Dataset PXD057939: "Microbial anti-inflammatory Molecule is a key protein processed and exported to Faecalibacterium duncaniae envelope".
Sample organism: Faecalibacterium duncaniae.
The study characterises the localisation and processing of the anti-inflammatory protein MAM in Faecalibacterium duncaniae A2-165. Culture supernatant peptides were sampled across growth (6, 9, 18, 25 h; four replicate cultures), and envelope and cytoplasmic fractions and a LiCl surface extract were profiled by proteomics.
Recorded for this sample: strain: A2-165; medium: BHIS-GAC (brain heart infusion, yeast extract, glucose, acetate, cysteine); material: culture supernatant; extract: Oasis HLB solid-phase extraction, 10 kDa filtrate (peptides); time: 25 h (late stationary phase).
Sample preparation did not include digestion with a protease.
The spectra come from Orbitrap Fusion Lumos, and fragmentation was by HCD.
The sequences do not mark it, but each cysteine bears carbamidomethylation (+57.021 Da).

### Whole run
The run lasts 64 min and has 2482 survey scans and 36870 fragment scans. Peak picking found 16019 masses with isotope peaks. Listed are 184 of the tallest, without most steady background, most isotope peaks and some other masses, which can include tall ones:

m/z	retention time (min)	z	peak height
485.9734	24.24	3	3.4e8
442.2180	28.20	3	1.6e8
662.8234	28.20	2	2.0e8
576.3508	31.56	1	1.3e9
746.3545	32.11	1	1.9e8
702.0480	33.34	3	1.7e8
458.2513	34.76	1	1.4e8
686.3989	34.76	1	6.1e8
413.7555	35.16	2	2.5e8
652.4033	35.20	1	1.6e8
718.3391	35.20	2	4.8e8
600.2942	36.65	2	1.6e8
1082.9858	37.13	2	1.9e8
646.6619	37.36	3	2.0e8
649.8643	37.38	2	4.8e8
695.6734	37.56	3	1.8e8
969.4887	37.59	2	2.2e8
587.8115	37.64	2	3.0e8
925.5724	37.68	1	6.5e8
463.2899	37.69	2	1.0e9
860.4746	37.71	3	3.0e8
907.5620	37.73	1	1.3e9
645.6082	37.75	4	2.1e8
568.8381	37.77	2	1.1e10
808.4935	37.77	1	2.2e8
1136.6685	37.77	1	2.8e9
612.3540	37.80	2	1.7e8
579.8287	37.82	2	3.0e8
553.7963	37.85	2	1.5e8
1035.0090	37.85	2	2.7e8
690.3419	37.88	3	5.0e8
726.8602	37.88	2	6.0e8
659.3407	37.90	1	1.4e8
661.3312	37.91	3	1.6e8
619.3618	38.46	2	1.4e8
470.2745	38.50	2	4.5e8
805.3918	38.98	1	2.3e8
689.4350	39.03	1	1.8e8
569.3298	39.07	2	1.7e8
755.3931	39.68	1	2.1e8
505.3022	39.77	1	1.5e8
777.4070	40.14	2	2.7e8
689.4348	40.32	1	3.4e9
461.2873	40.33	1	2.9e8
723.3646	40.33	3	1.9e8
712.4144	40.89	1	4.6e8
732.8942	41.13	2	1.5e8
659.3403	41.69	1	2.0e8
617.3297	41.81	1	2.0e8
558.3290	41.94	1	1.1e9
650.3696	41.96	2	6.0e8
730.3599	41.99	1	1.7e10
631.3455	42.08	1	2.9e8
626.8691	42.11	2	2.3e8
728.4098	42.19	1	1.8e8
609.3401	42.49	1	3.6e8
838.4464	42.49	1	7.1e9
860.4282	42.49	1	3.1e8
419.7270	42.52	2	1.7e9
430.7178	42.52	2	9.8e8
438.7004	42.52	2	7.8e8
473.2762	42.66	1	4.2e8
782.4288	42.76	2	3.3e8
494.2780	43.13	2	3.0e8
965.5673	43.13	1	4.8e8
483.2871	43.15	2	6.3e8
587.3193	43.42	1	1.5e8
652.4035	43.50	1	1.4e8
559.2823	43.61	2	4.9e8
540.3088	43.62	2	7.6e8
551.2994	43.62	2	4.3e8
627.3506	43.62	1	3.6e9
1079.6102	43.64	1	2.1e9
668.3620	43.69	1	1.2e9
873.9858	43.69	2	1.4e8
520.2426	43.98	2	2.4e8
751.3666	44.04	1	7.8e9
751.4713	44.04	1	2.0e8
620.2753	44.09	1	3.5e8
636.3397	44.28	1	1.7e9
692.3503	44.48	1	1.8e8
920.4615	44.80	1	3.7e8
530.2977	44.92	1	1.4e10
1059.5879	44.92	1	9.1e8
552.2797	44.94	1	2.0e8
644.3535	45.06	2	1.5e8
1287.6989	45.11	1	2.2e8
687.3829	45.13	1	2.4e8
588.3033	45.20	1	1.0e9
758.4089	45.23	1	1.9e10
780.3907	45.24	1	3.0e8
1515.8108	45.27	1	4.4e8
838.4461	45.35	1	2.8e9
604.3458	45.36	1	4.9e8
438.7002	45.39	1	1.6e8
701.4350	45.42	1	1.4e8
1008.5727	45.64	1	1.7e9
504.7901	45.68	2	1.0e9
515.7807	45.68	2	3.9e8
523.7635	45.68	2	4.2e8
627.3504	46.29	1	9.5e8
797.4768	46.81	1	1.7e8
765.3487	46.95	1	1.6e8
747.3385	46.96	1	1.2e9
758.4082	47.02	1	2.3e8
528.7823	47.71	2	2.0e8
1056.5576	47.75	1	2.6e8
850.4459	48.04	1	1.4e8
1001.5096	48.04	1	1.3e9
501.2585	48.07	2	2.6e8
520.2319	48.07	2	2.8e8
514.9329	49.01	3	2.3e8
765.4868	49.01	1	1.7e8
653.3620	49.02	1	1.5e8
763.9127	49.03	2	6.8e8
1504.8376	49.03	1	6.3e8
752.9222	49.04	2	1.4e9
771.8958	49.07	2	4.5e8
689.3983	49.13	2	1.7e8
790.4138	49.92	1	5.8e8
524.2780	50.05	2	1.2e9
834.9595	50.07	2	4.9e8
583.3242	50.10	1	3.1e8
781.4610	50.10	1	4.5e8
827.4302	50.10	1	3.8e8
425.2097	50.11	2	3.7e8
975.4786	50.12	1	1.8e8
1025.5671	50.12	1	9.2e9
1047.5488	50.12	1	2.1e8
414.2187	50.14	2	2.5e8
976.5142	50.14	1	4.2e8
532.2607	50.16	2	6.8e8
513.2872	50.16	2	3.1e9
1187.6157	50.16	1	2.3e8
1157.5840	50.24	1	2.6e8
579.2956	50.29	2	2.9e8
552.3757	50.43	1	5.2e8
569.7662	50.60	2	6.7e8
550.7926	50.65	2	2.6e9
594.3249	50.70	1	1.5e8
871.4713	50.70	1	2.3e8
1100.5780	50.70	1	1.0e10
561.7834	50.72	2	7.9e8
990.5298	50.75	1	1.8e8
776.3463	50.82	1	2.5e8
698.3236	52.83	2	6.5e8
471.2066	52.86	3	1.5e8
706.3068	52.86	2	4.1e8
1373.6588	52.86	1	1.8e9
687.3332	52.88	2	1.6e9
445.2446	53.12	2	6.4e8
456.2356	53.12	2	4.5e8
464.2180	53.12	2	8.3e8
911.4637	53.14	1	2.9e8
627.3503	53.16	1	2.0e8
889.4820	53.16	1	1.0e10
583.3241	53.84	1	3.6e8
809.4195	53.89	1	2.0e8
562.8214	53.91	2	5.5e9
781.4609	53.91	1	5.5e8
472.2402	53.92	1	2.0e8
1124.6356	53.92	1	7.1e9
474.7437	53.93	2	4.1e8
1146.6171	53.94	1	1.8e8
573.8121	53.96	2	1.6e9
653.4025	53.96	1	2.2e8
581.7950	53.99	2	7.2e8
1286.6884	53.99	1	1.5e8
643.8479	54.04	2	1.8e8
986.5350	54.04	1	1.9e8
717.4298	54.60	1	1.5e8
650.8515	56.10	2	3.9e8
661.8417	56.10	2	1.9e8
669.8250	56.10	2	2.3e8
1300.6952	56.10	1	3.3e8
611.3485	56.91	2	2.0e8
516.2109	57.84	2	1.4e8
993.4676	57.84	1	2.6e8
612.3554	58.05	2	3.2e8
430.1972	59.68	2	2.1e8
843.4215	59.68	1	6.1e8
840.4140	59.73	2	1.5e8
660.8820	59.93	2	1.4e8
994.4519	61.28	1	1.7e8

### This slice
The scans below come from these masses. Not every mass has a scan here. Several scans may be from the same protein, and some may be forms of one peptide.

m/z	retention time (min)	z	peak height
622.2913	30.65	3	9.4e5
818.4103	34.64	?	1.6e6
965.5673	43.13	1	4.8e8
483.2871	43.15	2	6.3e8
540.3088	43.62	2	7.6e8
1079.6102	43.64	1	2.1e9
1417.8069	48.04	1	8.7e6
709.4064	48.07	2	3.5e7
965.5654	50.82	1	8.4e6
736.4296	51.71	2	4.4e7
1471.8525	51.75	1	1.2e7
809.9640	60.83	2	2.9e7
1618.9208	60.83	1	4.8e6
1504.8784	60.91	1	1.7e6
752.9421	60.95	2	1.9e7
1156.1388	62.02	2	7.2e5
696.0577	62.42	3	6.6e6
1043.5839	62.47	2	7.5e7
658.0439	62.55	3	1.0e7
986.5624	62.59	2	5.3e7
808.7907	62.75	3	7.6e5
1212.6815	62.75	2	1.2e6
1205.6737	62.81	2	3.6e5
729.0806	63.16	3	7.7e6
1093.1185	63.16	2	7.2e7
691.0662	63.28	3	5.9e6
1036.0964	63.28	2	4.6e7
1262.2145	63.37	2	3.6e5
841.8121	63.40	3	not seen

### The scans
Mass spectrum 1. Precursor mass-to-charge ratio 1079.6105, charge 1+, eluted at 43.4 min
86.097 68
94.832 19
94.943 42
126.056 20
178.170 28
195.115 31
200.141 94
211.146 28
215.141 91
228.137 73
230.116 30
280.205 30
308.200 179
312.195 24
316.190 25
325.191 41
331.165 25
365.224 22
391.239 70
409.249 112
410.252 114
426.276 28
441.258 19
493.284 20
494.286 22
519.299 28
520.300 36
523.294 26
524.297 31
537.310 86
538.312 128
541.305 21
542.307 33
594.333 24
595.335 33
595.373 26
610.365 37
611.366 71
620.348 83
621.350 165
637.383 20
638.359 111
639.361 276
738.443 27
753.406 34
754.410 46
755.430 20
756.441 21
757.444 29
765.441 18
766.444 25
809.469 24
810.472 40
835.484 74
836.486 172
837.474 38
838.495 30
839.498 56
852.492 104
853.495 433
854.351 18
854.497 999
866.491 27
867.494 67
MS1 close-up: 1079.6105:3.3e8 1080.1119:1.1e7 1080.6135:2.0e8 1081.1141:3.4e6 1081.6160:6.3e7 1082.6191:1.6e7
Marked peaks: 215.141 = y2+ | 316.190 = y3+ | 852.492 = y8+ | 228.137 = b2+ | 325.191 = b3+ | 200.141 = a2+ | 86.097 = L/I immonium
Possible identities:
#1 NIPPLTQTPV 90%
Source protein: Beta-casein (CSN2, P02666, Bos taurus), a common contaminant

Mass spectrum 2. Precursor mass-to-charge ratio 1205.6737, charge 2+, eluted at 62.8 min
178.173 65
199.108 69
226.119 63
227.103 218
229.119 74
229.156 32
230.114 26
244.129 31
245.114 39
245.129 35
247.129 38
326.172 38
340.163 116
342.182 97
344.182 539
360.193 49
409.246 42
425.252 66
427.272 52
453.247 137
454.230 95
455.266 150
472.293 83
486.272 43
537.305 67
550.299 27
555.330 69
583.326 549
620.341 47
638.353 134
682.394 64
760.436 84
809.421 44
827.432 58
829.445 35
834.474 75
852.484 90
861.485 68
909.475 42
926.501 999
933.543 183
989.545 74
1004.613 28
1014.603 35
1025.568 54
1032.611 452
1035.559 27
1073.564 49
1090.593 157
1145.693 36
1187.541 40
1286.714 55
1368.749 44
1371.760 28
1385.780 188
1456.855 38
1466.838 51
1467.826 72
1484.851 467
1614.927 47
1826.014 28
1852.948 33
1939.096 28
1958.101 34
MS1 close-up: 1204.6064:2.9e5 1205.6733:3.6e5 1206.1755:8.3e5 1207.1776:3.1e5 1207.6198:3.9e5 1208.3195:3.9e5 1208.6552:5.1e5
Marked peaks: 247.129 = y2+ | 344.182 = y3+ | 829.445 = y7+ | 926.501 = y8+ | 1025.568 = y9+ | 1958.101 = y18+ | 226.119 = b2+ | 340.163 = b3+ | 453.247 = b4+ | 550.299 = b5+ | 760.436 = b7+ | 861.485 = b8+ | 989.545 = b9+ | 1090.593 = b10+ | 1286.714 = b12+ | 1385.780 = b13+ | 1484.851 = b14+ | 1826.014 = b17+ | 1939.096 = b18+ | 229.119 = y2-H2O+ | 326.172 = y3-H2O+ | 454.230 = y4-H2O+ | 909.475 = y8-NH3+ | 1073.564 = b10-NH3+ | 1368.749 = b13-NH3+ | 1466.838 = b14-H2O+ | 1467.826 = b14-NH3+ | 425.252 = a4+ | 1456.855 = a14+ | 199.108 = TP internal | 227.103 = PE internal | 230.114 = TQ internal | 245.129 = PF internal | 342.182 = PPF internal | 409.246 = PPLT internal | 455.266 = PPFL internal | 486.272 = PFLQ internal | 537.305 = PPLTQ internal | 583.326 = PPFLQ internal | 638.353 = PPLTQT internal
Possible identities:
#1 PQNIPPLTQTPVVVPPFLQPEV 99%
Source protein: Beta-casein (CSN2, P02666, Bos taurus), a common contaminant

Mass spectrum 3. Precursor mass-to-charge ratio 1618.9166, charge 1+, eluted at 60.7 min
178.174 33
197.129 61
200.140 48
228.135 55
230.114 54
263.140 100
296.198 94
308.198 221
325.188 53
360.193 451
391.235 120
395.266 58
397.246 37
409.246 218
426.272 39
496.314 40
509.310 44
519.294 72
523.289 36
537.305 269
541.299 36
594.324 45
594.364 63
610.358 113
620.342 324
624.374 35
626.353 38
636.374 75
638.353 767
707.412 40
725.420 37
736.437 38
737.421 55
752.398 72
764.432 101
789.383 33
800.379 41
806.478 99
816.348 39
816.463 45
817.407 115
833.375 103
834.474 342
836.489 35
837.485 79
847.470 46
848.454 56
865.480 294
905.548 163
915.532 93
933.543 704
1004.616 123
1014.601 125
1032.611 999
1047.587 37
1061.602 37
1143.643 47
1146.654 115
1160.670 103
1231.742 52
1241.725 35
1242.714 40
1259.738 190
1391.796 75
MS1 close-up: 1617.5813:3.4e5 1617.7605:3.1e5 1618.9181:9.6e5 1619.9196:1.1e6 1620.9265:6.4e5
Compared with scan 1, this peptide measures about 539.31 Da heavier. Shared peaks include that scan's b2+ and b3+. Moved by the same mass: scan 1's y8+ to 1391.796 (y13+ here).
Marked peaks: 263.140 = y2+ | 360.193 = y3+ | 1391.796 = y13+ | 228.135 = b2+ | 325.188 = b3+ | 636.374 = b6+ | 764.432 = b7+ | 865.480 = b8+ | 1061.602 = b10+ | 1160.670 = b11+ | 1259.738 = b12+ | 837.485 = y8-H2O+ | 847.470 = b8-H2O+ | 848.454 = b8-NH3+ | 1143.643 = b11-NH3+ | 1241.725 = b12-H2O+ | 1242.714 = b12-NH3+ | 200.140 = a2+ | 736.437 = a7+ | 1231.742 = a12+ | 296.198 = PVV internal | 308.198 = IPP internal | 395.266 = PVVV internal | 397.246 = TPVV internal | 409.246 = PPLT internal | 537.305 = PPLTQ internal | 541.299 = PLTQT internal | 638.353 = PPLTQT internal
Possible identities:
#1 NIPPLTQTPVVVPPF 99%
Source protein: Beta-casein (CSN2, P02666, Bos taurus), a common contaminant

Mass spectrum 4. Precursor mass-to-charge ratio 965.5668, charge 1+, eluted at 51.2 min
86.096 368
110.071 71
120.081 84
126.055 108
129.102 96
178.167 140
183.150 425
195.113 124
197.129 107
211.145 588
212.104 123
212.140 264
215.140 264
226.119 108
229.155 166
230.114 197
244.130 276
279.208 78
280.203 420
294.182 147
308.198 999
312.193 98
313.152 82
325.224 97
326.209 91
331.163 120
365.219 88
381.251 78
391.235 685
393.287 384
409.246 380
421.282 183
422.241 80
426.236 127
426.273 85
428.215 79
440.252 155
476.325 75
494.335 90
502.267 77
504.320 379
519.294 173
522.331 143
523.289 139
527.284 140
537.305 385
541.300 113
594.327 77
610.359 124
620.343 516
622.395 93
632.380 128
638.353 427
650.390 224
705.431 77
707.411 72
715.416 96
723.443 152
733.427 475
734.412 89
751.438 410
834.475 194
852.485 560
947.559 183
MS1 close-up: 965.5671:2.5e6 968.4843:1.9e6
Against scan 1, the neutral mass is about 114.04 Da lighter. Recurring here: scan 1's y2+ and y8+. Moved by the same mass: that scan's b3+ to 211.145 (b2+ here).
Marked peaks: 215.140 = y2+ | 852.485 = y8+ | 211.145 = b2+ | 308.198 = b3+ | 421.282 = b4+ | 522.331 = b5+ | 650.390 = b6+ | 751.438 = b7+ | 197.129 = y2-H2O+ | 426.236 = y4-H2O+ | 527.284 = y5-H2O+ | 834.475 = y8-H2O+ | 504.320 = b5-H2O+ | 632.380 = b6-H2O+ | 733.427 = b7-H2O+ | 734.412 = b7-NH3+ | 183.150 = a2+ | 280.203 = a3+ | 393.287 = a4+ | 494.335 = a5+ | 622.395 = a6+ | 723.443 = a7+ | 947.559 = p-H2O+ | 195.113 = PP internal | 212.104 = TQ-H2O internal | 230.114 = TQ internal | 294.182 = PLT-H2O internal | 312.193 = PLT internal | 313.152 = TQT-H2O internal | 331.163 = TQT internal | 409.246 = PPLT internal | 428.215 = TQTP internal | 440.252 = PLTQ internal | 537.305 = PPLTQ internal | 541.300 = PLTQT internal | 638.353 = PPLTQT internal | 86.096 = L/I immonium
Possible identities:
#1 IPPLTQTPV 99%
Source protein: Beta-casein (CSN2, P02666, Bos taurus), a common contaminant

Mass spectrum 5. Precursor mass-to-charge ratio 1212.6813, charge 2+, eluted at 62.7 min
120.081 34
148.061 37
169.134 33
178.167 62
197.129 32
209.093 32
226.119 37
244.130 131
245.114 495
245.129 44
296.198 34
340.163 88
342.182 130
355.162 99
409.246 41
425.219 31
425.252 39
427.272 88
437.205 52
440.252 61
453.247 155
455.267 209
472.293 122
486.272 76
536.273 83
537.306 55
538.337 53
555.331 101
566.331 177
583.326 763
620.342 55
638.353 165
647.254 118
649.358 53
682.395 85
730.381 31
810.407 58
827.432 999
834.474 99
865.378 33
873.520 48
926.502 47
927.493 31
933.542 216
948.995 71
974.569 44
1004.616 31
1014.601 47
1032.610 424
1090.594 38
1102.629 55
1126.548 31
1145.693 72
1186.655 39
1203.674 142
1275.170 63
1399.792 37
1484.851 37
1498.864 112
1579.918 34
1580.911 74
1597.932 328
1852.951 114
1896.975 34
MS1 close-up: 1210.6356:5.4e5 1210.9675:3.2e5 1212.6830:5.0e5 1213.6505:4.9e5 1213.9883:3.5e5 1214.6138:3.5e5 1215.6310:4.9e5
Marked peaks: 148.061 = y1+ | 245.114 = y2+ | 730.381 = y6+ | 827.432 = y7+ | 926.502 = y8+ | 453.247 = b4+ | 566.331 = b5+ | 873.520 = b8+ | 974.569 = b9+ | 1102.629 = b10+ | 1203.674 = b11+ | 1399.792 = b13+ | 1498.864 = b14+ | 1597.932 = b15+ | 355.162 = y3-H2O+ | 810.407 = y7-NH3+ | 1186.655 = b11-NH3+ | 1579.918 = b15-H2O+ | 1580.911 = b15-NH3+ | 425.252 = a4+ | 538.337 = a5+ | 169.134 = PV-CO internal | 197.129 = PV internal | 226.119 = PQ internal | 245.129 = PF internal | 296.198 = PVV internal | 340.163 = PQN internal | 342.182 = PPF internal | 409.246 = PPLT internal | 440.252 = PLTQ internal | 455.267 = PPFL internal | 486.272 = PFLQ internal | 537.306 = PPLTQ internal | 583.326 = PPFLQ internal | 638.353 = PPLTQT internal | 120.081 = F immonium
Possible identities:
#1 LPQNIPPLTQTPVVVPPFLQPE 99%
Source protein: Beta-casein (CSN2, P02666, Bos taurus), a common contaminant

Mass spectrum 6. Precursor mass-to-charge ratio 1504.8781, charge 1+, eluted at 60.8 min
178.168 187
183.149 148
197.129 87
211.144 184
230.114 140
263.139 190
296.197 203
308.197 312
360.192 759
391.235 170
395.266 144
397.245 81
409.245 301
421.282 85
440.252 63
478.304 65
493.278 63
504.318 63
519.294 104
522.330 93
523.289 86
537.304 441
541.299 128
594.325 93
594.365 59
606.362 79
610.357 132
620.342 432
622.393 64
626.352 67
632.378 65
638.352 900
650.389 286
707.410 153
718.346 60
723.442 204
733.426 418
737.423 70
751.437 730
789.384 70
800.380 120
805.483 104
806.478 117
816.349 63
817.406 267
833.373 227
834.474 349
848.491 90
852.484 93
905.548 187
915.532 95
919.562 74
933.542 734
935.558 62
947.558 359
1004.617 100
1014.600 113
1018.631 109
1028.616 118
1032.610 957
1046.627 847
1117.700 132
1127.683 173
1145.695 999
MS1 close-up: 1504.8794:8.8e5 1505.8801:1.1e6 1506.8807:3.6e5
Relative to scan 3, this peptide measures about 114.04 Da lighter. The peaks in common include that scan's y2+ and y3+. Shifted by that mass: scan 3's b3+ to 211.144 (b2+ here), b6+ to 522.330 (b5+ here), b7+ to 650.389 (b6+ here), b8+ to 751.437 (b7+ here), b10+ to 947.558 (b9+ here).
Marked peaks: 263.139 = y2+ | 360.192 = y3+ | 211.144 = b2+ | 308.197 = b3+ | 421.282 = b4+ | 522.330 = b5+ | 650.389 = b6+ | 751.437 = b7+ | 848.491 = b8+ | 947.558 = b9+ | 1046.627 = b10+ | 1145.695 = b11+ | 733.426 = b7-H2O+ | 1028.616 = b10-H2O+ | 1127.683 = b11-H2O+ | 183.149 = a2+ | 622.393 = a6+ | 723.442 = a7+ | 919.562 = a9+ | 1018.631 = a10+ | 1117.700 = a11+ | 197.129 = PV internal | 230.114 = TQ internal | 296.197 = PVV internal | 395.266 = PVVV internal | 397.245 = TPVV internal | 409.245 = PPLT internal | 440.252 = PLTQ internal | 537.304 = PPLTQ internal | 541.299 = PLTQT internal | 638.352 = PPLTQT internal
Possible identities:
#1 IPPLTQTPVVVPPF 99%
Source protein: Beta-casein (CSN2, P02666, Bos taurus), a common contaminant

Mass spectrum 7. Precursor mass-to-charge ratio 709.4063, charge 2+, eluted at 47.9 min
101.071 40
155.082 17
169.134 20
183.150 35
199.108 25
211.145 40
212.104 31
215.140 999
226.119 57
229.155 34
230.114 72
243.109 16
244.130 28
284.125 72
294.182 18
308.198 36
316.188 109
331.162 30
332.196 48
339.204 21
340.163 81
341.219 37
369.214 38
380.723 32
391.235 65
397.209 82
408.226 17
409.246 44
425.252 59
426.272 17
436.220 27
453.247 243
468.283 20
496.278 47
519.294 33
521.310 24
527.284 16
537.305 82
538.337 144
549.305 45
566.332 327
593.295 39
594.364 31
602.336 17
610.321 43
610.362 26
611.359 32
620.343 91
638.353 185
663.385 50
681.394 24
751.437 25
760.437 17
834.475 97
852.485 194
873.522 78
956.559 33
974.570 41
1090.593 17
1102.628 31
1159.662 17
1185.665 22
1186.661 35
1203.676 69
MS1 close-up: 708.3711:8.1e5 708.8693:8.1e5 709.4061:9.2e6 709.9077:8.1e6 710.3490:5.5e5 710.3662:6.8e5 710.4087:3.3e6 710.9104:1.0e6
Against scan 1, the neutral mass is about 338.19 Da heavier. The peaks in common include scan 1's y2+, y3+ and y8+. Shifted by that mass: scan 1's b2+ to 566.332 (b5+ here), b3+ to 663.385 (b6+ here).
Marked peaks: 215.140 = y2+ | 316.188 = y3+ | 852.485 = y8+ | 211.145 = b2+ | 339.204 = b3+ | 453.247 = b4+ | 566.332 = b5+ | 663.385 = b6+ | 760.437 = b7+ | 873.522 = b8+ | 974.570 = b9+ | 1102.628 = b10+ | 1203.676 = b11+ | 527.284 = y5-H2O+ | 834.475 = y8-H2O+ | 436.220 = b4-NH3+ | 549.305 = b5-NH3+ | 956.559 = b9-H2O+ | 1185.665 = b11-H2O+ | 1186.661 = b11-NH3+ | 183.150 = a2+ | 425.252 = a4+ | 538.337 = a5+ | 199.108 = TP internal | 212.104 = TQ-H2O internal | 226.119 = PQ internal | 230.114 = TQ internal | 243.109 = QN internal | 308.198 = IPP internal | 331.162 = TQT internal | 340.163 = PQN internal | 409.246 = PPLT internal | 537.305 = PPLTQ internal | 638.353 = PPLTQT internal | 101.071 = Q immonium
Possible identities:
#1 LPQNIPPLTQTPV 99%
Source protein: Beta-casein (CSN2, P02666, Bos taurus), a common contaminant

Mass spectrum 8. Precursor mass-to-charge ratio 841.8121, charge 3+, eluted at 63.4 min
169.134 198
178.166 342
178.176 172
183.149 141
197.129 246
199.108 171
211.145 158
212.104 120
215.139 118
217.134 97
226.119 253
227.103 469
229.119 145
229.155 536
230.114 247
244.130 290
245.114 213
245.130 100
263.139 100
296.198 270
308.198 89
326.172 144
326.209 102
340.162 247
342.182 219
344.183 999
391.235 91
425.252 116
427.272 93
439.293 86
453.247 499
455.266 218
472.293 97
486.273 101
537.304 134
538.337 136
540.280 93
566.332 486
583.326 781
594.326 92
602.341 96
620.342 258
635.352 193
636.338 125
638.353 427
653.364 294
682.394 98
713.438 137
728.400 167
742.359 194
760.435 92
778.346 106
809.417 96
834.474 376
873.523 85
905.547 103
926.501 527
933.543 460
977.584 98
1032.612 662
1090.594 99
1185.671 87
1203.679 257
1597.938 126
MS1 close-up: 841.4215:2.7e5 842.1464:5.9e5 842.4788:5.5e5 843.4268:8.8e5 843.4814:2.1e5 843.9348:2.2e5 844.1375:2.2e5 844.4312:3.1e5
Compared with scan 5, this peptide measures about 99.07 Da heavier. The peaks in common include scan 5's b4+, b5+, b8+, b11+ and b15+. Shifted by that mass: that scan's y2+ to 344.183 (y3+ here), y7+ to 926.501 (y8+ here).
Marked peaks: 344.183 = y3+ | 926.501 = y8+ | 211.145 = b2+ | 453.247 = b4+ | 566.332 = b5+ | 760.435 = b7+ | 873.523 = b8+ | 1203.679 = b11+ | 1597.938 = b15+ | 229.119 = y2-H2O+ | 326.172 = y3-H2O+ | 1185.671 = b11-H2O+ | 183.149 = a2+ | 425.252 = a4+ | 538.337 = a5+ | 296.198 = PVV internal | 308.198 = IPP internal | 340.162 = PQN internal | 342.182 = PPF internal | 455.266 = PPFL internal | 486.273 = PFLQ internal | 537.304 = PPLTQ internal | 583.326 = PPFLQ internal | 638.353 = PPLTQT internal
Possible identities:
#1 LPQNIPPLTQTPVVVPPFLQPEV 90%
Source protein: Beta-casein (CSN2, P02666, Bos taurus), a common contaminant

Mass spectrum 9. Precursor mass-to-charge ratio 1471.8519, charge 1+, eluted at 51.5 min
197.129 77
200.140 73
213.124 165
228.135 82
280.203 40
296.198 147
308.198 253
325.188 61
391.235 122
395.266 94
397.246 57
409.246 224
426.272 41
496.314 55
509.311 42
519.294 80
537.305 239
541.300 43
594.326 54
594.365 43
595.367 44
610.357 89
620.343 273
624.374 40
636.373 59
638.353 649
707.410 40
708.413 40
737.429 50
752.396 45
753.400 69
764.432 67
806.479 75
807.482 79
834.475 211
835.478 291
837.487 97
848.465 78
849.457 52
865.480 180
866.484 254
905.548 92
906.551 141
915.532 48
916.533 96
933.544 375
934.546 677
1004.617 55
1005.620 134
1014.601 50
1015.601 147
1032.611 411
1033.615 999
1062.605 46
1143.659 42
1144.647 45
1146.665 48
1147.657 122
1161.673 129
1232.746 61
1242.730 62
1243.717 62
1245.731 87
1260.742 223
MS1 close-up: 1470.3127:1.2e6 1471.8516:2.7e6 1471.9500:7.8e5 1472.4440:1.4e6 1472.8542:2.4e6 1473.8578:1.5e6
Relative to scan 3, the neutral mass is about 147.06 Da lighter. The peaks in common include scan 3's b2+, b3+, b6+, b7+ and b8+. Moved by the same mass: that scan's y3+ to 213.124 (y2+ here).
Marked peaks: 213.124 = y2+ | 228.135 = b2+ | 325.188 = b3+ | 636.373 = b6+ | 764.432 = b7+ | 865.480 = b8+ | 1032.611 = y10-H2O+ | 200.140 = a2+ | 837.487 = a8+
Possible identities:
#1 NIPPLTQTPVVVPP 90%
Source protein: Beta-casein (CSN2, P02666, Bos taurus), a common contaminant

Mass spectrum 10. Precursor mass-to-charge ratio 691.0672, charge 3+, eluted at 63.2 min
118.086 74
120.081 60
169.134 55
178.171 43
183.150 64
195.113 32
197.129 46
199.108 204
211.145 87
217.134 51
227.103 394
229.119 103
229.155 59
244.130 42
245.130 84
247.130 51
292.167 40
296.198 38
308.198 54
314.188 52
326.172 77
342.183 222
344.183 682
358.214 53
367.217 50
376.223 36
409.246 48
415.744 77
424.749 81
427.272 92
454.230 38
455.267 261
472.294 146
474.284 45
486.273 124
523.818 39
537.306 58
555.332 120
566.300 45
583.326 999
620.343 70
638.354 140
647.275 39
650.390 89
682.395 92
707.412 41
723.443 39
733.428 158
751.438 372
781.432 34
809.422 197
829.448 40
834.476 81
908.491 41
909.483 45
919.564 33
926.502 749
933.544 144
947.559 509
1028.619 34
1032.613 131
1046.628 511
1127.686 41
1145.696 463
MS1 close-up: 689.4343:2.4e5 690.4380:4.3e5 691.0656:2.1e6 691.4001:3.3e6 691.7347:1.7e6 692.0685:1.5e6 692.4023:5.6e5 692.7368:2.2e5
Against scan 2, this peptide measures about 339.15 Da lighter. Shared peaks include that scan's y2+, y3+, y7+ and y8+. Moved by the same mass: that scan's b5+ to 211.145 (b2+ here), b9+ to 650.390 (b6+ here), b10+ to 751.438 (b7+ here), b12+ to 947.559 (b9+ here), b13+ to 1046.628 (b10+ here).
Marked peaks: 118.086 = y1+ | 247.130 = y2+ | 344.183 = y3+ | 829.448 = y7+ | 926.502 = y8+ | 211.145 = b2+ | 308.198 = b3+ | 650.390 = b6+ | 751.438 = b7+ | 947.559 = b9+ | 1046.628 = b10+ | 1145.696 = b11+ | 229.119 = y2-H2O+ | 326.172 = y3-H2O+ | 454.230 = y4-H2O+ | 908.491 = y8-H2O+ | 909.483 = y8-NH3+ | 733.428 = b7-H2O+ | 1028.619 = b10-H2O+ | 1127.686 = b11-H2O+ | 183.150 = a2+ | 723.443 = a7+ | 919.564 = a9+ | 169.134 = PV-CO internal | 195.113 = PP internal | 197.129 = PV internal | 199.108 = TP internal | 217.134 = PF-CO internal | 227.103 = PE internal | 245.130 = PF internal | 296.198 = PVV internal | 342.183 = PPF internal | 358.214 = PFL internal | 409.246 = PPLT internal | 455.267 = PPFL internal | 486.273 = PFLQ internal | 537.306 = PPLTQ internal | 583.326 = PPFLQ internal | 638.354 = PPLTQT internal | 120.081 = F immonium
Possible identities:
#1 IPPLTQTPVVVPPFLQPEV 99%
Source protein: Beta-casein (CSN2, P02666, Bos taurus), a common contaminant

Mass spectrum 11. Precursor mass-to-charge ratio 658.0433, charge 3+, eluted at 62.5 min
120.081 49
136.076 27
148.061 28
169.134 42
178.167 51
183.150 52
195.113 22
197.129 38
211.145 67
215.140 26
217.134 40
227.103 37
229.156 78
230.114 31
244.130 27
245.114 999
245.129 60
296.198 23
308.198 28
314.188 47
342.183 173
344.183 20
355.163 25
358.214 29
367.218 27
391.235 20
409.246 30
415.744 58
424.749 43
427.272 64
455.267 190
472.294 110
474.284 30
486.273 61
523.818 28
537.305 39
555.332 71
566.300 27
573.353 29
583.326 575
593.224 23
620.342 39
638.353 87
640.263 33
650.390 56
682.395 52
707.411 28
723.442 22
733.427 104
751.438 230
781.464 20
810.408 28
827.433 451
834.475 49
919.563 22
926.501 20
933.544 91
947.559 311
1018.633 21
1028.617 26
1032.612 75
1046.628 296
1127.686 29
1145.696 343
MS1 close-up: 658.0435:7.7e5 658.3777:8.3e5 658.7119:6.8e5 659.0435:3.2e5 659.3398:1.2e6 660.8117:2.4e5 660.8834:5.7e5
Compared with scan 10, this peptide measures about 99.07 Da lighter. The peaks in common include scan 10's b2+, b3+, b6+, b7+, b9+, b10+ and b11+. Moved by the same mass: scan 10's y2+ to 148.061 (y1+ here), y3+ to 245.114 (y2+ here), y8+ to 827.433 (y7+ here).
Marked peaks: 148.061 = y1+ | 245.114 = y2+ | 827.433 = y7+ | 926.501 = y8+ | 211.145 = b2+ | 308.198 = b3+ | 650.390 = b6+ | 751.438 = b7+ | 947.559 = b9+ | 1046.628 = b10+ | 1145.696 = b11+ | 227.103 = y2-H2O+ | 355.163 = y3-H2O+ | 810.408 = y7-NH3+ | 733.427 = b7-H2O+ | 1028.617 = b10-H2O+ | 1127.686 = b11-H2O+ | 183.150 = a2+ | 723.442 = a7+ | 919.563 = a9+ | 1018.633 = a10+ | 169.134 = PV-CO internal | 195.113 = PP internal | 197.129 = PV internal | 215.140 = LT internal | 217.134 = PF-CO internal | 230.114 = TQ internal | 245.129 = PF internal | 296.198 = PVV internal | 342.183 = PPF internal | 358.214 = PFL internal | 409.246 = PPLT internal | 455.267 = PPFL internal | 486.273 = PFLQ internal | 537.305 = PPLTQ internal | 583.326 = PPFLQ internal | 638.353 = PPLTQT internal | 120.081 = F immonium
Possible identities:
#1 IPPLTQTPVVVPPFLQPE 95%
Source protein: Beta-casein (CSN2, P02666, Bos taurus), a common contaminant

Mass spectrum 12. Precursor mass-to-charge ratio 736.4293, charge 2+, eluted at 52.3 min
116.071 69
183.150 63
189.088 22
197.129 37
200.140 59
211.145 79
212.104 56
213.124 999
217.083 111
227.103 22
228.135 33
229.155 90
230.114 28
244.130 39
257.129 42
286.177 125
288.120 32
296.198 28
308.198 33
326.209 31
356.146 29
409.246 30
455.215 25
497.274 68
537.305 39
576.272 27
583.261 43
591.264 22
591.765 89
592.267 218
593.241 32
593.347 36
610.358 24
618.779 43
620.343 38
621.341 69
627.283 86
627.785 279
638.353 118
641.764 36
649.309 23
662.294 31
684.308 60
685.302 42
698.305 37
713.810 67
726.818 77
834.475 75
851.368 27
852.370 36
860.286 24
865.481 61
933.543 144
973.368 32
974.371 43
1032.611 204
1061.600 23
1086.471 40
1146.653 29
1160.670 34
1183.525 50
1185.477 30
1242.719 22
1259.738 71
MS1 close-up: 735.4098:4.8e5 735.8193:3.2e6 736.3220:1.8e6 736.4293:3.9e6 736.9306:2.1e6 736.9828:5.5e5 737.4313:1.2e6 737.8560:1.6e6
The same neutral mass as scan 9, at another charge. The peaks in common include scan 9's b2+, b8+ and y2+.
Marked peaks: 116.071 = y1+ | 213.124 = y2+ | 228.135 = b2+ | 865.481 = b8+ | 1061.600 = b10+ | 1160.670 = b11+ | 1259.738 = b12+ | 1032.611 = y10-H2O+ | 1242.719 = b12-NH3+ | 200.140 = a2+ | 296.198 = PVV internal | 308.198 = IPP internal | 409.246 = PPLT internal | 537.305 = PPLTQ internal | 638.353 = PPLTQT internal
Possible identities:
#1 NIPPLTQTPVVVPP 90%
Source protein: Beta-casein (CSN2, P02666, Bos taurus), a common contaminant

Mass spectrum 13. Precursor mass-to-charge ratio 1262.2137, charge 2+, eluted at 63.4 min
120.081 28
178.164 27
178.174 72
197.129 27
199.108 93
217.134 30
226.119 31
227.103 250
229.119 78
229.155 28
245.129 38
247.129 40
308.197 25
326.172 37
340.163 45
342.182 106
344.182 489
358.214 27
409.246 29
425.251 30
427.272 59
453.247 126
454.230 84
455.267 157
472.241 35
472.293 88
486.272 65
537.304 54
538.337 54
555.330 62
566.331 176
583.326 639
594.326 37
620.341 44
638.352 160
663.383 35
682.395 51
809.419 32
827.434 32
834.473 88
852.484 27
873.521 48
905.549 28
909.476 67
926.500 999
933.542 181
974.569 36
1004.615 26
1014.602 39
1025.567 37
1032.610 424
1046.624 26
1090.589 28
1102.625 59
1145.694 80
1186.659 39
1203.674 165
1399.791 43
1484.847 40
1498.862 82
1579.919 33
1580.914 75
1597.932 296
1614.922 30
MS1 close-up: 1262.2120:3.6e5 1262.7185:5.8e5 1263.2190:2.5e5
Same neutral mass as scan 8, at another charge and at about the same time. The peaks in common include scan 8's b4+, b5+, b8+, b11+, b15+, y3+ and y8+.
Marked peaks: 247.129 = y2+ | 344.182 = y3+ | 472.241 = y4+ | 926.500 = y8+ | 1025.567 = y9+ | 453.247 = b4+ | 566.331 = b5+ | 663.383 = b6+ | 873.521 = b8+ | 974.569 = b9+ | 1102.625 = b10+ | 1203.674 = b11+ | 1399.791 = b13+ | 1498.862 = b14+ | 1597.932 = b15+ | 229.119 = y2-H2O+ | 326.172 = y3-H2O+ | 454.230 = y4-H2O+ | 909.476 = y8-NH3+ | 1186.659 = b11-NH3+ | 1579.919 = b15-H2O+ | 1580.914 = b15-NH3+ | 425.251 = a4+ | 538.337 = a5+ | 197.129 = PV internal | 199.108 = TP internal | 217.134 = PF-CO internal | 226.119 = PQ internal | 227.103 = PE internal | 245.129 = PF internal | 308.197 = IPP internal | 340.163 = PQN internal | 342.182 = PPF internal | 358.214 = PFL internal | 409.246 = PPLT internal | 455.267 = PPFL internal | 486.272 = PFLQ internal | 537.304 = PPLTQ internal | 583.326 = PPFLQ internal | 638.352 = PPLTQT internal | 120.081 = F immonium
Possible identities:
#1 LPQNIPPLTQTPVVVPPFLQPEV 99%
Source protein: Beta-casein (CSN2, P02666, Bos taurus), a common contaminant

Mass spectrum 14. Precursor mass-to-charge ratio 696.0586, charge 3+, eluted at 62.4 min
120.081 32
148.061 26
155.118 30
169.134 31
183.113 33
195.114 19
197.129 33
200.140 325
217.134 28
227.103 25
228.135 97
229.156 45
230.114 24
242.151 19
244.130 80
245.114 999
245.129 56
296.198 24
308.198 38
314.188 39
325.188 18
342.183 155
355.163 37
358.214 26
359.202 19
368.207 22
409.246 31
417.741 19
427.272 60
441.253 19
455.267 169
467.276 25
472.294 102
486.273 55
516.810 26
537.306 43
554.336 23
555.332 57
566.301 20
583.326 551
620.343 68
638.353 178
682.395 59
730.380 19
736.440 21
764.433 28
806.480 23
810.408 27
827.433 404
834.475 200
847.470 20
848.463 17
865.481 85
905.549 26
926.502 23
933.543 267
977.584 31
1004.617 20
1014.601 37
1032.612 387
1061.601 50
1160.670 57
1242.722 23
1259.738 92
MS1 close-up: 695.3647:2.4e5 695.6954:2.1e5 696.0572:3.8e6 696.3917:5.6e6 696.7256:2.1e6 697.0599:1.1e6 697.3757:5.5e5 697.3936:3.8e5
Compared with scan 11, the neutral mass is about 114.05 Da heavier. Shared peaks include that scan's y1+, y2+, y7+ and y8+. Shifted by that mass: that scan's b2+ to 325.188 (b3+ here), b6+ to 764.433 (b7+ here), b7+ to 865.481 (b8+ here), b9+ to 1061.601 (b10+ here), b10+ to 1160.670 (b11+ here).
Marked peaks: 148.061 = y1+ | 245.114 = y2+ | 730.380 = y6+ | 827.433 = y7+ | 926.502 = y8+ | 228.135 = b2+ | 325.188 = b3+ | 764.433 = b7+ | 865.481 = b8+ | 1061.601 = b10+ | 1160.670 = b11+ | 1259.738 = b12+ | 227.103 = y2-H2O+ | 355.163 = y3-H2O+ | 810.408 = y7-NH3+ | 847.470 = b8-H2O+ | 1242.722 = b12-NH3+ | 200.140 = a2+ | 736.440 = a7+ | 169.134 = PV-CO internal | 195.114 = PP internal | 197.129 = PV internal | 217.134 = PF-CO internal | 230.114 = TQ internal | 242.151 = LQ internal | 245.129 = PF internal | 296.198 = PVV internal | 308.198 = IPP internal | 342.183 = PPF internal | 358.214 = PFL internal | 409.246 = PPLT internal | 441.253 = VPPF internal | 455.267 = PPFL internal | 486.273 = PFLQ internal | 537.306 = PPLTQ internal | 583.326 = PPFLQ internal | 638.353 = PPLTQT internal | 120.081 = F immonium
Possible identities:
#1 NIPPLTQTPVVVPPFLQPE 99%
Source protein: Beta-casein (CSN2, P02666, Bos taurus), a common contaminant

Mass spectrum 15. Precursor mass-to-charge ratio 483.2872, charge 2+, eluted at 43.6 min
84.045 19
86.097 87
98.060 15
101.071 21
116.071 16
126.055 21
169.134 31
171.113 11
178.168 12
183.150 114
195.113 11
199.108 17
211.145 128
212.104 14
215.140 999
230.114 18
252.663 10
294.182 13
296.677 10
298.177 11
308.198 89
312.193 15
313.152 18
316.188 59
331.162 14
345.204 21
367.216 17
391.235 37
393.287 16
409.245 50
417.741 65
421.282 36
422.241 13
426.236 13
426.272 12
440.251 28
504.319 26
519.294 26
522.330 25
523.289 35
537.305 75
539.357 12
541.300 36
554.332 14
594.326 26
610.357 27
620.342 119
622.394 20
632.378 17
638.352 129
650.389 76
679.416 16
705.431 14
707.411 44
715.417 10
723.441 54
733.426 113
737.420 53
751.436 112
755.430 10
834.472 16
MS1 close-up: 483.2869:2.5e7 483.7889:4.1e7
Same neutral mass as scan 4, in a different charge state, but 8 min earlier. Shared peaks include scan 4's b2+, b3+, b4+, b5+, b6+, b7+ and y2+.
Marked peaks: 215.140 = y2+ | 316.188 = y3+ | 755.430 = y7+ | 211.145 = b2+ | 308.198 = b3+ | 421.282 = b4+ | 522.330 = b5+ | 650.389 = b6+ | 751.436 = b7+ | 298.177 = y3-H2O+ | 426.236 = y4-H2O+ | 737.420 = y7-H2O+ | 834.472 = y8-H2O+ | 504.319 = b5-H2O+ | 632.378 = b6-H2O+ | 733.426 = b7-H2O+ | 183.150 = a2+ | 393.287 = a4+ | 622.394 = a6+ | 723.441 = a7+ | 171.113 = TP-CO internal | 195.113 = PP internal | 199.108 = TP internal | 212.104 = TQ-H2O internal | 230.114 = TQ internal | 294.182 = PLT-H2O internal | 312.193 = PLT internal | 313.152 = TQT-H2O internal | 331.162 = TQT internal | 409.245 = PPLT internal | 440.251 = PLTQ internal | 537.305 = PPLTQ internal | 541.300 = PLTQT internal | 638.352 = PPLTQT internal | 84.045 = Q-NH3 immonium | 86.097 = L/I immonium | 101.071 = Q immonium
Possible identities:
#1 IPPLTQTPV 99%
Source protein: Beta-casein (CSN2, P02666, Bos taurus), a common contaminant

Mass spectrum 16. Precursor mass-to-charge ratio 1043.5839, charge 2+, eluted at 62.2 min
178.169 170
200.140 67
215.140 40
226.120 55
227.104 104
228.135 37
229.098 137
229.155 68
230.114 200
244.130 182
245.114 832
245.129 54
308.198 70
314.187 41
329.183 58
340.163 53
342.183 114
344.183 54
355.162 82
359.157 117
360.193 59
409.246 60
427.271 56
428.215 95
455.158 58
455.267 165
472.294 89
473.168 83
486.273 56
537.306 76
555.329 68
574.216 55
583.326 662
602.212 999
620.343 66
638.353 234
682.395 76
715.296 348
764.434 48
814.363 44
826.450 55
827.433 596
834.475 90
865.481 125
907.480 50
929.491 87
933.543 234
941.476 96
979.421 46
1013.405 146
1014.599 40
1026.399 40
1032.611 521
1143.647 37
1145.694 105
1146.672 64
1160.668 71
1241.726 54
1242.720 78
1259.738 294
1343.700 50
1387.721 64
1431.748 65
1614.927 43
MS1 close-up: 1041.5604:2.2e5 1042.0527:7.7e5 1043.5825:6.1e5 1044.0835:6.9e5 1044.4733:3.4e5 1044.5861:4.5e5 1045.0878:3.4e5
The same neutral mass as scan 14, in a different charge state and at about the same time. Recurring here: that scan's b2+, b7+, b8+, b11+, b12+, y2+ and y7+.
Marked peaks: 245.114 = y2+ | 827.433 = y7+ | 228.135 = b2+ | 764.434 = b7+ | 865.481 = b8+ | 1160.668 = b11+ | 1259.738 = b12+ | 227.104 = y2-H2O+ | 355.162 = y3-H2O+ | 1143.647 = b11-NH3+ | 1241.726 = b12-H2O+ | 1242.720 = b12-NH3+ | 200.140 = a2+ | 308.198 = IPP internal | 342.183 = PPF internal | 409.246 = PPLT internal | 428.215 = TQTP internal | 455.267 = PPFL internal | 486.273 = PFLQ internal | 537.306 = PPLTQ internal | 583.326 = PPFLQ internal | 638.353 = PPLTQT internal
Possible identities:
#1 NIPPLTQTPVVVPPFLQPE 90%
Source protein: Beta-casein (CSN2, P02666, Bos taurus), a common contaminant

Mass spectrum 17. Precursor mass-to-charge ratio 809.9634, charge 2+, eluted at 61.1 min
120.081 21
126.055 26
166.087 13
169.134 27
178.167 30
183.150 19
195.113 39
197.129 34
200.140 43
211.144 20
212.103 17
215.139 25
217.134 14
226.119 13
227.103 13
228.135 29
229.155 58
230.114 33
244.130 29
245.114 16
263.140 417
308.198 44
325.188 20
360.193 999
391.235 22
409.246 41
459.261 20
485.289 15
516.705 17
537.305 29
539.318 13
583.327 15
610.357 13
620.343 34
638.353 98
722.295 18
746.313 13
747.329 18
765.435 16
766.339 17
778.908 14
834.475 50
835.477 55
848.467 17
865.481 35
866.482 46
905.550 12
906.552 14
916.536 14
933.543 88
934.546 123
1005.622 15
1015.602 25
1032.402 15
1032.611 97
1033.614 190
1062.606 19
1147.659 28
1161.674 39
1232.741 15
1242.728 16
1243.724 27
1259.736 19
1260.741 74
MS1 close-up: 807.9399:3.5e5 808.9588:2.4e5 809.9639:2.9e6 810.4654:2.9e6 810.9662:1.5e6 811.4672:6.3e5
The same neutral mass as scan 3, in a different charge state and at about the same time. The peaks in common include scan 3's b2+, b3+, b8+, b12+, y2+ and y3+.
Marked peaks: 166.087 = y1+ | 263.140 = y2+ | 360.193 = y3+ | 459.261 = y4+ | 228.135 = b2+ | 325.188 = b3+ | 865.481 = b8+ | 1259.736 = b12+ | 200.140 = a2+ | 169.134 = PV-CO internal | 183.150 = IP-CO internal | 195.113 = PP internal | 197.129 = PV internal | 211.144 = IP internal | 212.103 = TQ-H2O internal | 215.139 = LT internal | 230.114 = TQ internal | 308.198 = IPP internal | 409.246 = PPLT internal | 537.305 = PPLTQ internal | 638.353 = PPLTQT internal | 120.081 = F immonium
Possible identities:
#1 NIPPLTQTPVVVPPF 99%
Source protein: Beta-casein (CSN2, P02666, Bos taurus), a common contaminant

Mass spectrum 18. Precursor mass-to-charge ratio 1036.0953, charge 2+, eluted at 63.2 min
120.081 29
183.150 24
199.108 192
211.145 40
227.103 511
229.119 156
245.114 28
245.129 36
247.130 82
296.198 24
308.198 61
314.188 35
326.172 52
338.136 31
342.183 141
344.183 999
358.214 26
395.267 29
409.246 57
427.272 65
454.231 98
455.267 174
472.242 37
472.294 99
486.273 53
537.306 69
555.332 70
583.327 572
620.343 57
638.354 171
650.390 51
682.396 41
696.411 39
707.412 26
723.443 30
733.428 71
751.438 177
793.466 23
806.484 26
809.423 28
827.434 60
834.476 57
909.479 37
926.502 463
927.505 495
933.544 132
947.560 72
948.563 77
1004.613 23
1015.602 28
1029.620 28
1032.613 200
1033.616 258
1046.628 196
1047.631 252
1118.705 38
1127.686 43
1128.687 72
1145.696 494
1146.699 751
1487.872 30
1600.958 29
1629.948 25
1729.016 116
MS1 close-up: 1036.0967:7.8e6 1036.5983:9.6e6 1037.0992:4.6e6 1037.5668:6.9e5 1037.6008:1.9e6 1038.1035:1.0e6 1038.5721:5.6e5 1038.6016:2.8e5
The same neutral mass as scan 10, at another charge and at about the same time. The peaks in common include scan 10's b6+, b7+, b9+, b10+, b11+, y2+, y3+ and y8+.
Marked peaks: 247.130 = y2+ | 344.183 = y3+ | 472.242 = y4+ | 926.502 = y8+ | 211.145 = b2+ | 308.198 = b3+ | 650.390 = b6+ | 751.438 = b7+ | 947.560 = b9+ | 1046.628 = b10+ | 1145.696 = b11+ | 229.119 = y2-H2O+ | 326.172 = y3-H2O+ | 454.231 = y4-H2O+ | 909.479 = y8-NH3+ | 733.428 = b7-H2O+ | 1127.686 = b11-H2O+ | 183.150 = a2+ | 723.443 = a7+ | 296.198 = PVV internal | 342.183 = PPF internal | 358.214 = PFL internal | 395.267 = PVVV internal | 409.246 = PPLT internal | 455.267 = PPFL internal | 486.273 = PFLQ internal | 537.306 = PPLTQ internal | 583.327 = PPFLQ internal | 638.354 = PPLTQT internal | 120.081 = F immonium | 927.505 = y8+ 13C | 948.563 = b9+ 13C | 1047.631 = b10+ 13C
Possible identities:
#1 IPPLTQTPVVVPPFLQPEV 99%
Source protein: Beta-casein (CSN2, P02666, Bos taurus), a common contaminant

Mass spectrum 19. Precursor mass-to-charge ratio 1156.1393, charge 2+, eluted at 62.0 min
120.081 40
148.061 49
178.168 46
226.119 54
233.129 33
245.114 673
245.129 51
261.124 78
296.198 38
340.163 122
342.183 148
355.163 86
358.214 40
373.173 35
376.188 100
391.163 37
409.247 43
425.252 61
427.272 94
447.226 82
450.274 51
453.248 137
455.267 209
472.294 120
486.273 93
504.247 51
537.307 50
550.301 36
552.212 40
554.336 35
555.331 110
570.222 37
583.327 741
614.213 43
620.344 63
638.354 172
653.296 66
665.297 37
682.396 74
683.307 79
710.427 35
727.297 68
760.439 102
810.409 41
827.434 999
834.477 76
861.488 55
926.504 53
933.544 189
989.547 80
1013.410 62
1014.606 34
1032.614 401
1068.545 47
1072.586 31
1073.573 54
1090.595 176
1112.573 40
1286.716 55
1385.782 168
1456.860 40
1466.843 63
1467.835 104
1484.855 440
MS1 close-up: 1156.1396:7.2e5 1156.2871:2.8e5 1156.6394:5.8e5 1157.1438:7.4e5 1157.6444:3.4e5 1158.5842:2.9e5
Compared with scan 2, this peptide measures about 99.07 Da lighter. Shared peaks include that scan's b5+, b7+, b8+, b9+, b10+, b12+, b13+ and b14+. Shifted by that mass: scan 2's y2+ to 148.061 (y1+ here), y3+ to 245.114 (y2+ here), y8+ to 827.434 (y7+ here), y9+ to 926.504 (y8+ here).
Marked peaks: 148.061 = y1+ | 245.114 = y2+ | 373.173 = y3+ | 827.434 = y7+ | 926.504 = y8+ | 226.119 = b2+ | 340.163 = b3+ | 453.248 = b4+ | 550.301 = b5+ | 760.439 = b7+ | 861.488 = b8+ | 989.547 = b9+ | 1090.595 = b10+ | 1286.716 = b12+ | 1385.782 = b13+ | 1484.855 = b14+ | 355.163 = y3-H2O+ | 810.409 = y7-NH3+ | 1072.586 = b10-H2O+ | 1073.573 = b10-NH3+ | 1466.843 = b14-H2O+ | 1467.835 = b14-NH3+ | 425.252 = a4+ | 1456.860 = a14+ | 245.129 = PF internal | 296.198 = PVV internal | 342.183 = PPF internal | 358.214 = PFL internal | 409.247 = PPLT internal | 455.267 = PPFL internal | 486.273 = PFLQ internal | 537.307 = PPLTQ internal | 583.327 = PPFLQ internal | 638.354 = PPLTQT internal | 120.081 = F immonium
Possible identities:
#1 PQNIPPLTQTPVVVPPFLQPE 99%
Source protein: Beta-casein (CSN2, P02666, Bos taurus), a common contaminant

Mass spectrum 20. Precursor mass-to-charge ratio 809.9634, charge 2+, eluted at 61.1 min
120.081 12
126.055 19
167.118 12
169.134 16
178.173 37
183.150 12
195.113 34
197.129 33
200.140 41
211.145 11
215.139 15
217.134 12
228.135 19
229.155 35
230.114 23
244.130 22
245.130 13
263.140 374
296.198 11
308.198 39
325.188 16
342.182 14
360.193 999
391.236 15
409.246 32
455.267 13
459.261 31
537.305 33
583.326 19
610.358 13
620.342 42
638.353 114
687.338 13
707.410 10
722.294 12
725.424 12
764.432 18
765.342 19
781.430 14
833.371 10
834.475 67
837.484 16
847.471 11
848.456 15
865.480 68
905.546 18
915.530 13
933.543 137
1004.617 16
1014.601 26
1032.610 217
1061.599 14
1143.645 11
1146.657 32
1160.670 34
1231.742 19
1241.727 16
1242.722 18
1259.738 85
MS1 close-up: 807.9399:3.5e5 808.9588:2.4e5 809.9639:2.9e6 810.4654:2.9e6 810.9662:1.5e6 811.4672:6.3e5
Same precursor as scan 17 and at about the same time. The peaks in common include that scan's b2+, b3+, b8+, b12+, y2+, y3+ and y4+.
Marked peaks: 263.140 = y2+ | 360.193 = y3+ | 459.261 = y4+ | 228.135 = b2+ | 325.188 = b3+ | 764.432 = b7+ | 865.480 = b8+ | 1061.599 = b10+ | 1160.670 = b11+ | 1259.738 = b12+ | 245.130 = y2-H2O+ | 342.182 = y3-H2O+ | 837.484 = y8-H2O+ | 847.471 = b8-H2O+ | 848.456 = b8-NH3+ | 1143.645 = b11-NH3+ | 1241.727 = b12-H2O+ | 1242.722 = b12-NH3+ | 200.140 = a2+ | 1231.742 = a12+ | 167.118 = PP-CO internal | 169.134 = PV-CO internal | 183.150 = IP-CO internal | 195.113 = PP internal | 197.129 = PV internal | 211.145 = IP internal | 215.139 = LT internal | 230.114 = TQ internal | 296.198 = PVV internal | 308.198 = IPP internal | 409.246 = PPLT internal | 537.305 = PPLTQ internal | 638.353 = PPLTQT internal | 120.081 = F immonium
Possible identities:
#1 NIPPLTQTPVVVPPF 99%
Source protein: Beta-casein (CSN2, P02666, Bos taurus), a common contaminant

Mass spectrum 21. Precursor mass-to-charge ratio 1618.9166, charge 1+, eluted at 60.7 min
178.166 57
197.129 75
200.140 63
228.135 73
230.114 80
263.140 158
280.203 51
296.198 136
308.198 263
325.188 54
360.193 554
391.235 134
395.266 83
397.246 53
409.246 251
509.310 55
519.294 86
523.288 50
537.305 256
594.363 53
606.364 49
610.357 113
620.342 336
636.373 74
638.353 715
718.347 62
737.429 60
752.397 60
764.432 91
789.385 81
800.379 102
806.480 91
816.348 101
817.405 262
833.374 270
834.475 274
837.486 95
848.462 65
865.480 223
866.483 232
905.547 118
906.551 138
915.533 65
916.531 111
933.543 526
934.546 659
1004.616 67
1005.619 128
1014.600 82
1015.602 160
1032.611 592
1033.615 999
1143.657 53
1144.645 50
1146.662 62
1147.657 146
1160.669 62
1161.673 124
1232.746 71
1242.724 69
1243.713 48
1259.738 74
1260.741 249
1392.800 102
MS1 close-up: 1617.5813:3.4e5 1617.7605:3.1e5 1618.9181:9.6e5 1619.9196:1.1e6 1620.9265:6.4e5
The same precursor as scan 3 and at about the same time. Shared peaks include that scan's b3+, b6+, b7+, b8+, b11+, b12+, y2+ and y3+.
Marked peaks: 263.140 = y2+ | 360.193 = y3+ | 228.135 = b2+ | 325.188 = b3+ | 636.373 = b6+ | 764.432 = b7+ | 865.480 = b8+ | 1160.669 = b11+ | 1259.738 = b12+ | 837.486 = y8-H2O+ | 200.140 = a2+ | 866.483 = b8+ 13C
Possible identities:
#1 NIPPLTQTPVVVPPF 99%
Source protein: Beta-casein (CSN2, P02666, Bos taurus), a common contaminant

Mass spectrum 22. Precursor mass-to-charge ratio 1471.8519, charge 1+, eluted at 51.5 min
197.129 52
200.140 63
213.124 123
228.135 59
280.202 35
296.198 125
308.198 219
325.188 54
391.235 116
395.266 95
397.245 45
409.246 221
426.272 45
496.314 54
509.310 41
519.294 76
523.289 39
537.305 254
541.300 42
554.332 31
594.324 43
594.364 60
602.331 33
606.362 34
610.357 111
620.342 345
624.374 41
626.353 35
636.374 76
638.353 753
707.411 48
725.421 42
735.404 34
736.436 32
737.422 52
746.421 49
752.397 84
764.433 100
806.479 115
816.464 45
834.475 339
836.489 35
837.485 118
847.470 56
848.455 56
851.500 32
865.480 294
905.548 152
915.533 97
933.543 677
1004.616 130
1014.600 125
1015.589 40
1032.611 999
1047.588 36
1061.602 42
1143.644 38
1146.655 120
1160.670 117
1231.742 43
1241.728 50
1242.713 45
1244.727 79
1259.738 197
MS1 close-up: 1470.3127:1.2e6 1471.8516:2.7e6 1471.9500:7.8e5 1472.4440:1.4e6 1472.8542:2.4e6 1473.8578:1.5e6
The same precursor as scan 9 and at about the same time. The peaks in common include scan 9's b2+, b3+, b6+, b7+, b8+ and y2+.
Marked peaks: 213.124 = y2+ | 836.489 = y8+ | 1244.727 = y12+ | 228.135 = b2+ | 325.188 = b3+ | 636.374 = b6+ | 764.433 = b7+ | 865.480 = b8+ | 1061.602 = b10+ | 1160.670 = b11+ | 1259.738 = b12+ | 1032.611 = y10-H2O+ | 746.421 = b7-H2O+ | 847.470 = b8-H2O+ | 848.455 = b8-NH3+ | 1143.644 = b11-NH3+ | 1241.728 = b12-H2O+ | 1242.713 = b12-NH3+ | 200.140 = a2+ | 736.436 = a7+ | 837.485 = a8+ | 1231.742 = a12+ | 296.198 = PVV internal | 308.198 = IPP internal | 395.266 = PVVV internal | 397.245 = TPVV internal | 409.246 = PPLT internal | 537.305 = PPLTQ internal | 541.300 = PLTQT internal | 638.353 = PPLTQT internal
Possible identities:
#1 NIPPLTQTPVVVPP 99%
Source protein: Beta-casein (CSN2, P02666, Bos taurus), a common contaminant

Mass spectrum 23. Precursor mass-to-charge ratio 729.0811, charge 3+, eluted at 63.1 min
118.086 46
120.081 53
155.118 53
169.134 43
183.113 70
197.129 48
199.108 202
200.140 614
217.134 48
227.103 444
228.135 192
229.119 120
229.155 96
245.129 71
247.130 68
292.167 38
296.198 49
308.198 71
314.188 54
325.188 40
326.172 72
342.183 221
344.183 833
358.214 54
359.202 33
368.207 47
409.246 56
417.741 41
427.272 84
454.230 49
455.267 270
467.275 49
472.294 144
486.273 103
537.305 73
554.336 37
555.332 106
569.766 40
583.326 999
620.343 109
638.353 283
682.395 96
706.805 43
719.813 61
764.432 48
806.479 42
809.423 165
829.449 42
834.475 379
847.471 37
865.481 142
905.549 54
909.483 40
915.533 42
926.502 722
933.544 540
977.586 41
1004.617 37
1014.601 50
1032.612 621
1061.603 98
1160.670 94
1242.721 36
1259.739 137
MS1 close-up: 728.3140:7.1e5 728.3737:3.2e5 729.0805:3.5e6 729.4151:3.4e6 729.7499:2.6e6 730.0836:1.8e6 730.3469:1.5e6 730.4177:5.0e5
Compared with scan 14, the neutral mass is about 99.07 Da heavier. The peaks in common include scan 14's b2+, b3+, b7+, b8+, b10+, b11+ and b12+. Shifted by that mass: that scan's y1+ to 247.130 (y2+ here), y2+ to 344.183 (y3+ here), y6+ to 829.449 (y7+ here), y7+ to 926.502 (y8+ here).
Marked peaks: 118.086 = y1+ | 247.130 = y2+ | 344.183 = y3+ | 829.449 = y7+ | 926.502 = y8+ | 228.135 = b2+ | 325.188 = b3+ | 764.432 = b7+ | 865.481 = b8+ | 1061.603 = b10+ | 1160.670 = b11+ | 1259.739 = b12+ | 229.119 = y2-H2O+ | 326.172 = y3-H2O+ | 454.230 = y4-H2O+ | 909.483 = y8-NH3+ | 847.471 = b8-H2O+ | 1242.721 = b12-NH3+ | 200.140 = a2+ | 296.198 = PVV internal | 308.198 = IPP internal | 342.183 = PPF internal | 358.214 = PFL internal | 409.246 = PPLT internal | 455.267 = PPFL internal | 486.273 = PFLQ internal | 537.305 = PPLTQ internal | 583.326 = PPFLQ internal | 638.353 = PPLTQT internal | 120.081 = F immonium
Possible identities:
#1 NIPPLTQTPVVVPPFLQPEV 99%
Source protein: Beta-casein (CSN2, P02666, Bos taurus), a common contaminant

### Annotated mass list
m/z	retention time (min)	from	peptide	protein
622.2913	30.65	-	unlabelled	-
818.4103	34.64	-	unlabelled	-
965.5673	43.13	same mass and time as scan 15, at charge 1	IPPLTQTPV	CSN2 of Bos taurus, a contaminant
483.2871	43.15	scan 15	IPPLTQTPV	CSN2 of Bos taurus, a contaminant
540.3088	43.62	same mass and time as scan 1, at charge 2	NIPPLTQTPV	CSN2 of Bos taurus, a contaminant
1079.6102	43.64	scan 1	NIPPLTQTPV	CSN2 of Bos taurus, a contaminant
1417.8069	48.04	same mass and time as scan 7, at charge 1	LPQNIPPLTQTPV	CSN2 of Bos taurus, a contaminant
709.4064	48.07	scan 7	LPQNIPPLTQTPV	CSN2 of Bos taurus, a contaminant
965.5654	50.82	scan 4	IPPLTQTPV	CSN2 of Bos taurus, a contaminant
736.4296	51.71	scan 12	NIPPLTQTPVVVPP	CSN2 of Bos taurus, a contaminant
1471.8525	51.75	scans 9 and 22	NIPPLTQTPVVVPP	CSN2 of Bos taurus, a contaminant
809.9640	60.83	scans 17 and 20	NIPPLTQTPVVVPPF	CSN2 of Bos taurus, a contaminant
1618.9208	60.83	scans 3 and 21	NIPPLTQTPVVVPPF	CSN2 of Bos taurus, a contaminant
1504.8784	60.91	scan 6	IPPLTQTPVVVPPF	CSN2 of Bos taurus, a contaminant
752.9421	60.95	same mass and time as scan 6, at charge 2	IPPLTQTPVVVPPF	CSN2 of Bos taurus, a contaminant
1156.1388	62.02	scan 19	PQNIPPLTQTPVVVPPFLQPE	CSN2 of Bos taurus, a contaminant
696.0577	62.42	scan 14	NIPPLTQTPVVVPPFLQPE	CSN2 of Bos taurus, a contaminant
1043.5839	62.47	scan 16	NIPPLTQTPVVVPPFLQPE	CSN2 of Bos taurus, a contaminant
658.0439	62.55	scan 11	IPPLTQTPVVVPPFLQPE	CSN2 of Bos taurus, a contaminant
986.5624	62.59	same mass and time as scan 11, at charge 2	IPPLTQTPVVVPPFLQPE	CSN2 of Bos taurus, a contaminant
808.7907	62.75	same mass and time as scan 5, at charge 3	LPQNIPPLTQTPVVVPPFLQPE	CSN2 of Bos taurus, a contaminant
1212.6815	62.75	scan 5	LPQNIPPLTQTPVVVPPFLQPE	CSN2 of Bos taurus, a contaminant
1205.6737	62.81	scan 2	PQNIPPLTQTPVVVPPFLQPEV	CSN2 of Bos taurus, a contaminant
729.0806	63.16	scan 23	NIPPLTQTPVVVPPFLQPEV	CSN2 of Bos taurus, a contaminant
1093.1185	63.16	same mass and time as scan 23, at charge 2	NIPPLTQTPVVVPPFLQPEV	CSN2 of Bos taurus, a contaminant
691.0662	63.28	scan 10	IPPLTQTPVVVPPFLQPEV	CSN2 of Bos taurus, a contaminant
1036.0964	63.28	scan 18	IPPLTQTPVVVPPFLQPEV	CSN2 of Bos taurus, a contaminant
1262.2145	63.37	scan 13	LPQNIPPLTQTPVVVPPFLQPEV	CSN2 of Bos taurus, a contaminant
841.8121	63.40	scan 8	LPQNIPPLTQTPVVVPPFLQPEV	CSN2 of Bos taurus, a contaminant

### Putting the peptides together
- Scans 1, 2, 3, 4, 5, 6, 7, 8, 9, 10, 11, 12, 13, 14, 15, 16, 17, 18, 19, 20, 21, 22 and 23: 14 peptides of Beta-casein (CSN2, P02666, Bos taurus), a common contaminant. These scans cover residues 85-107 of its 224 residues.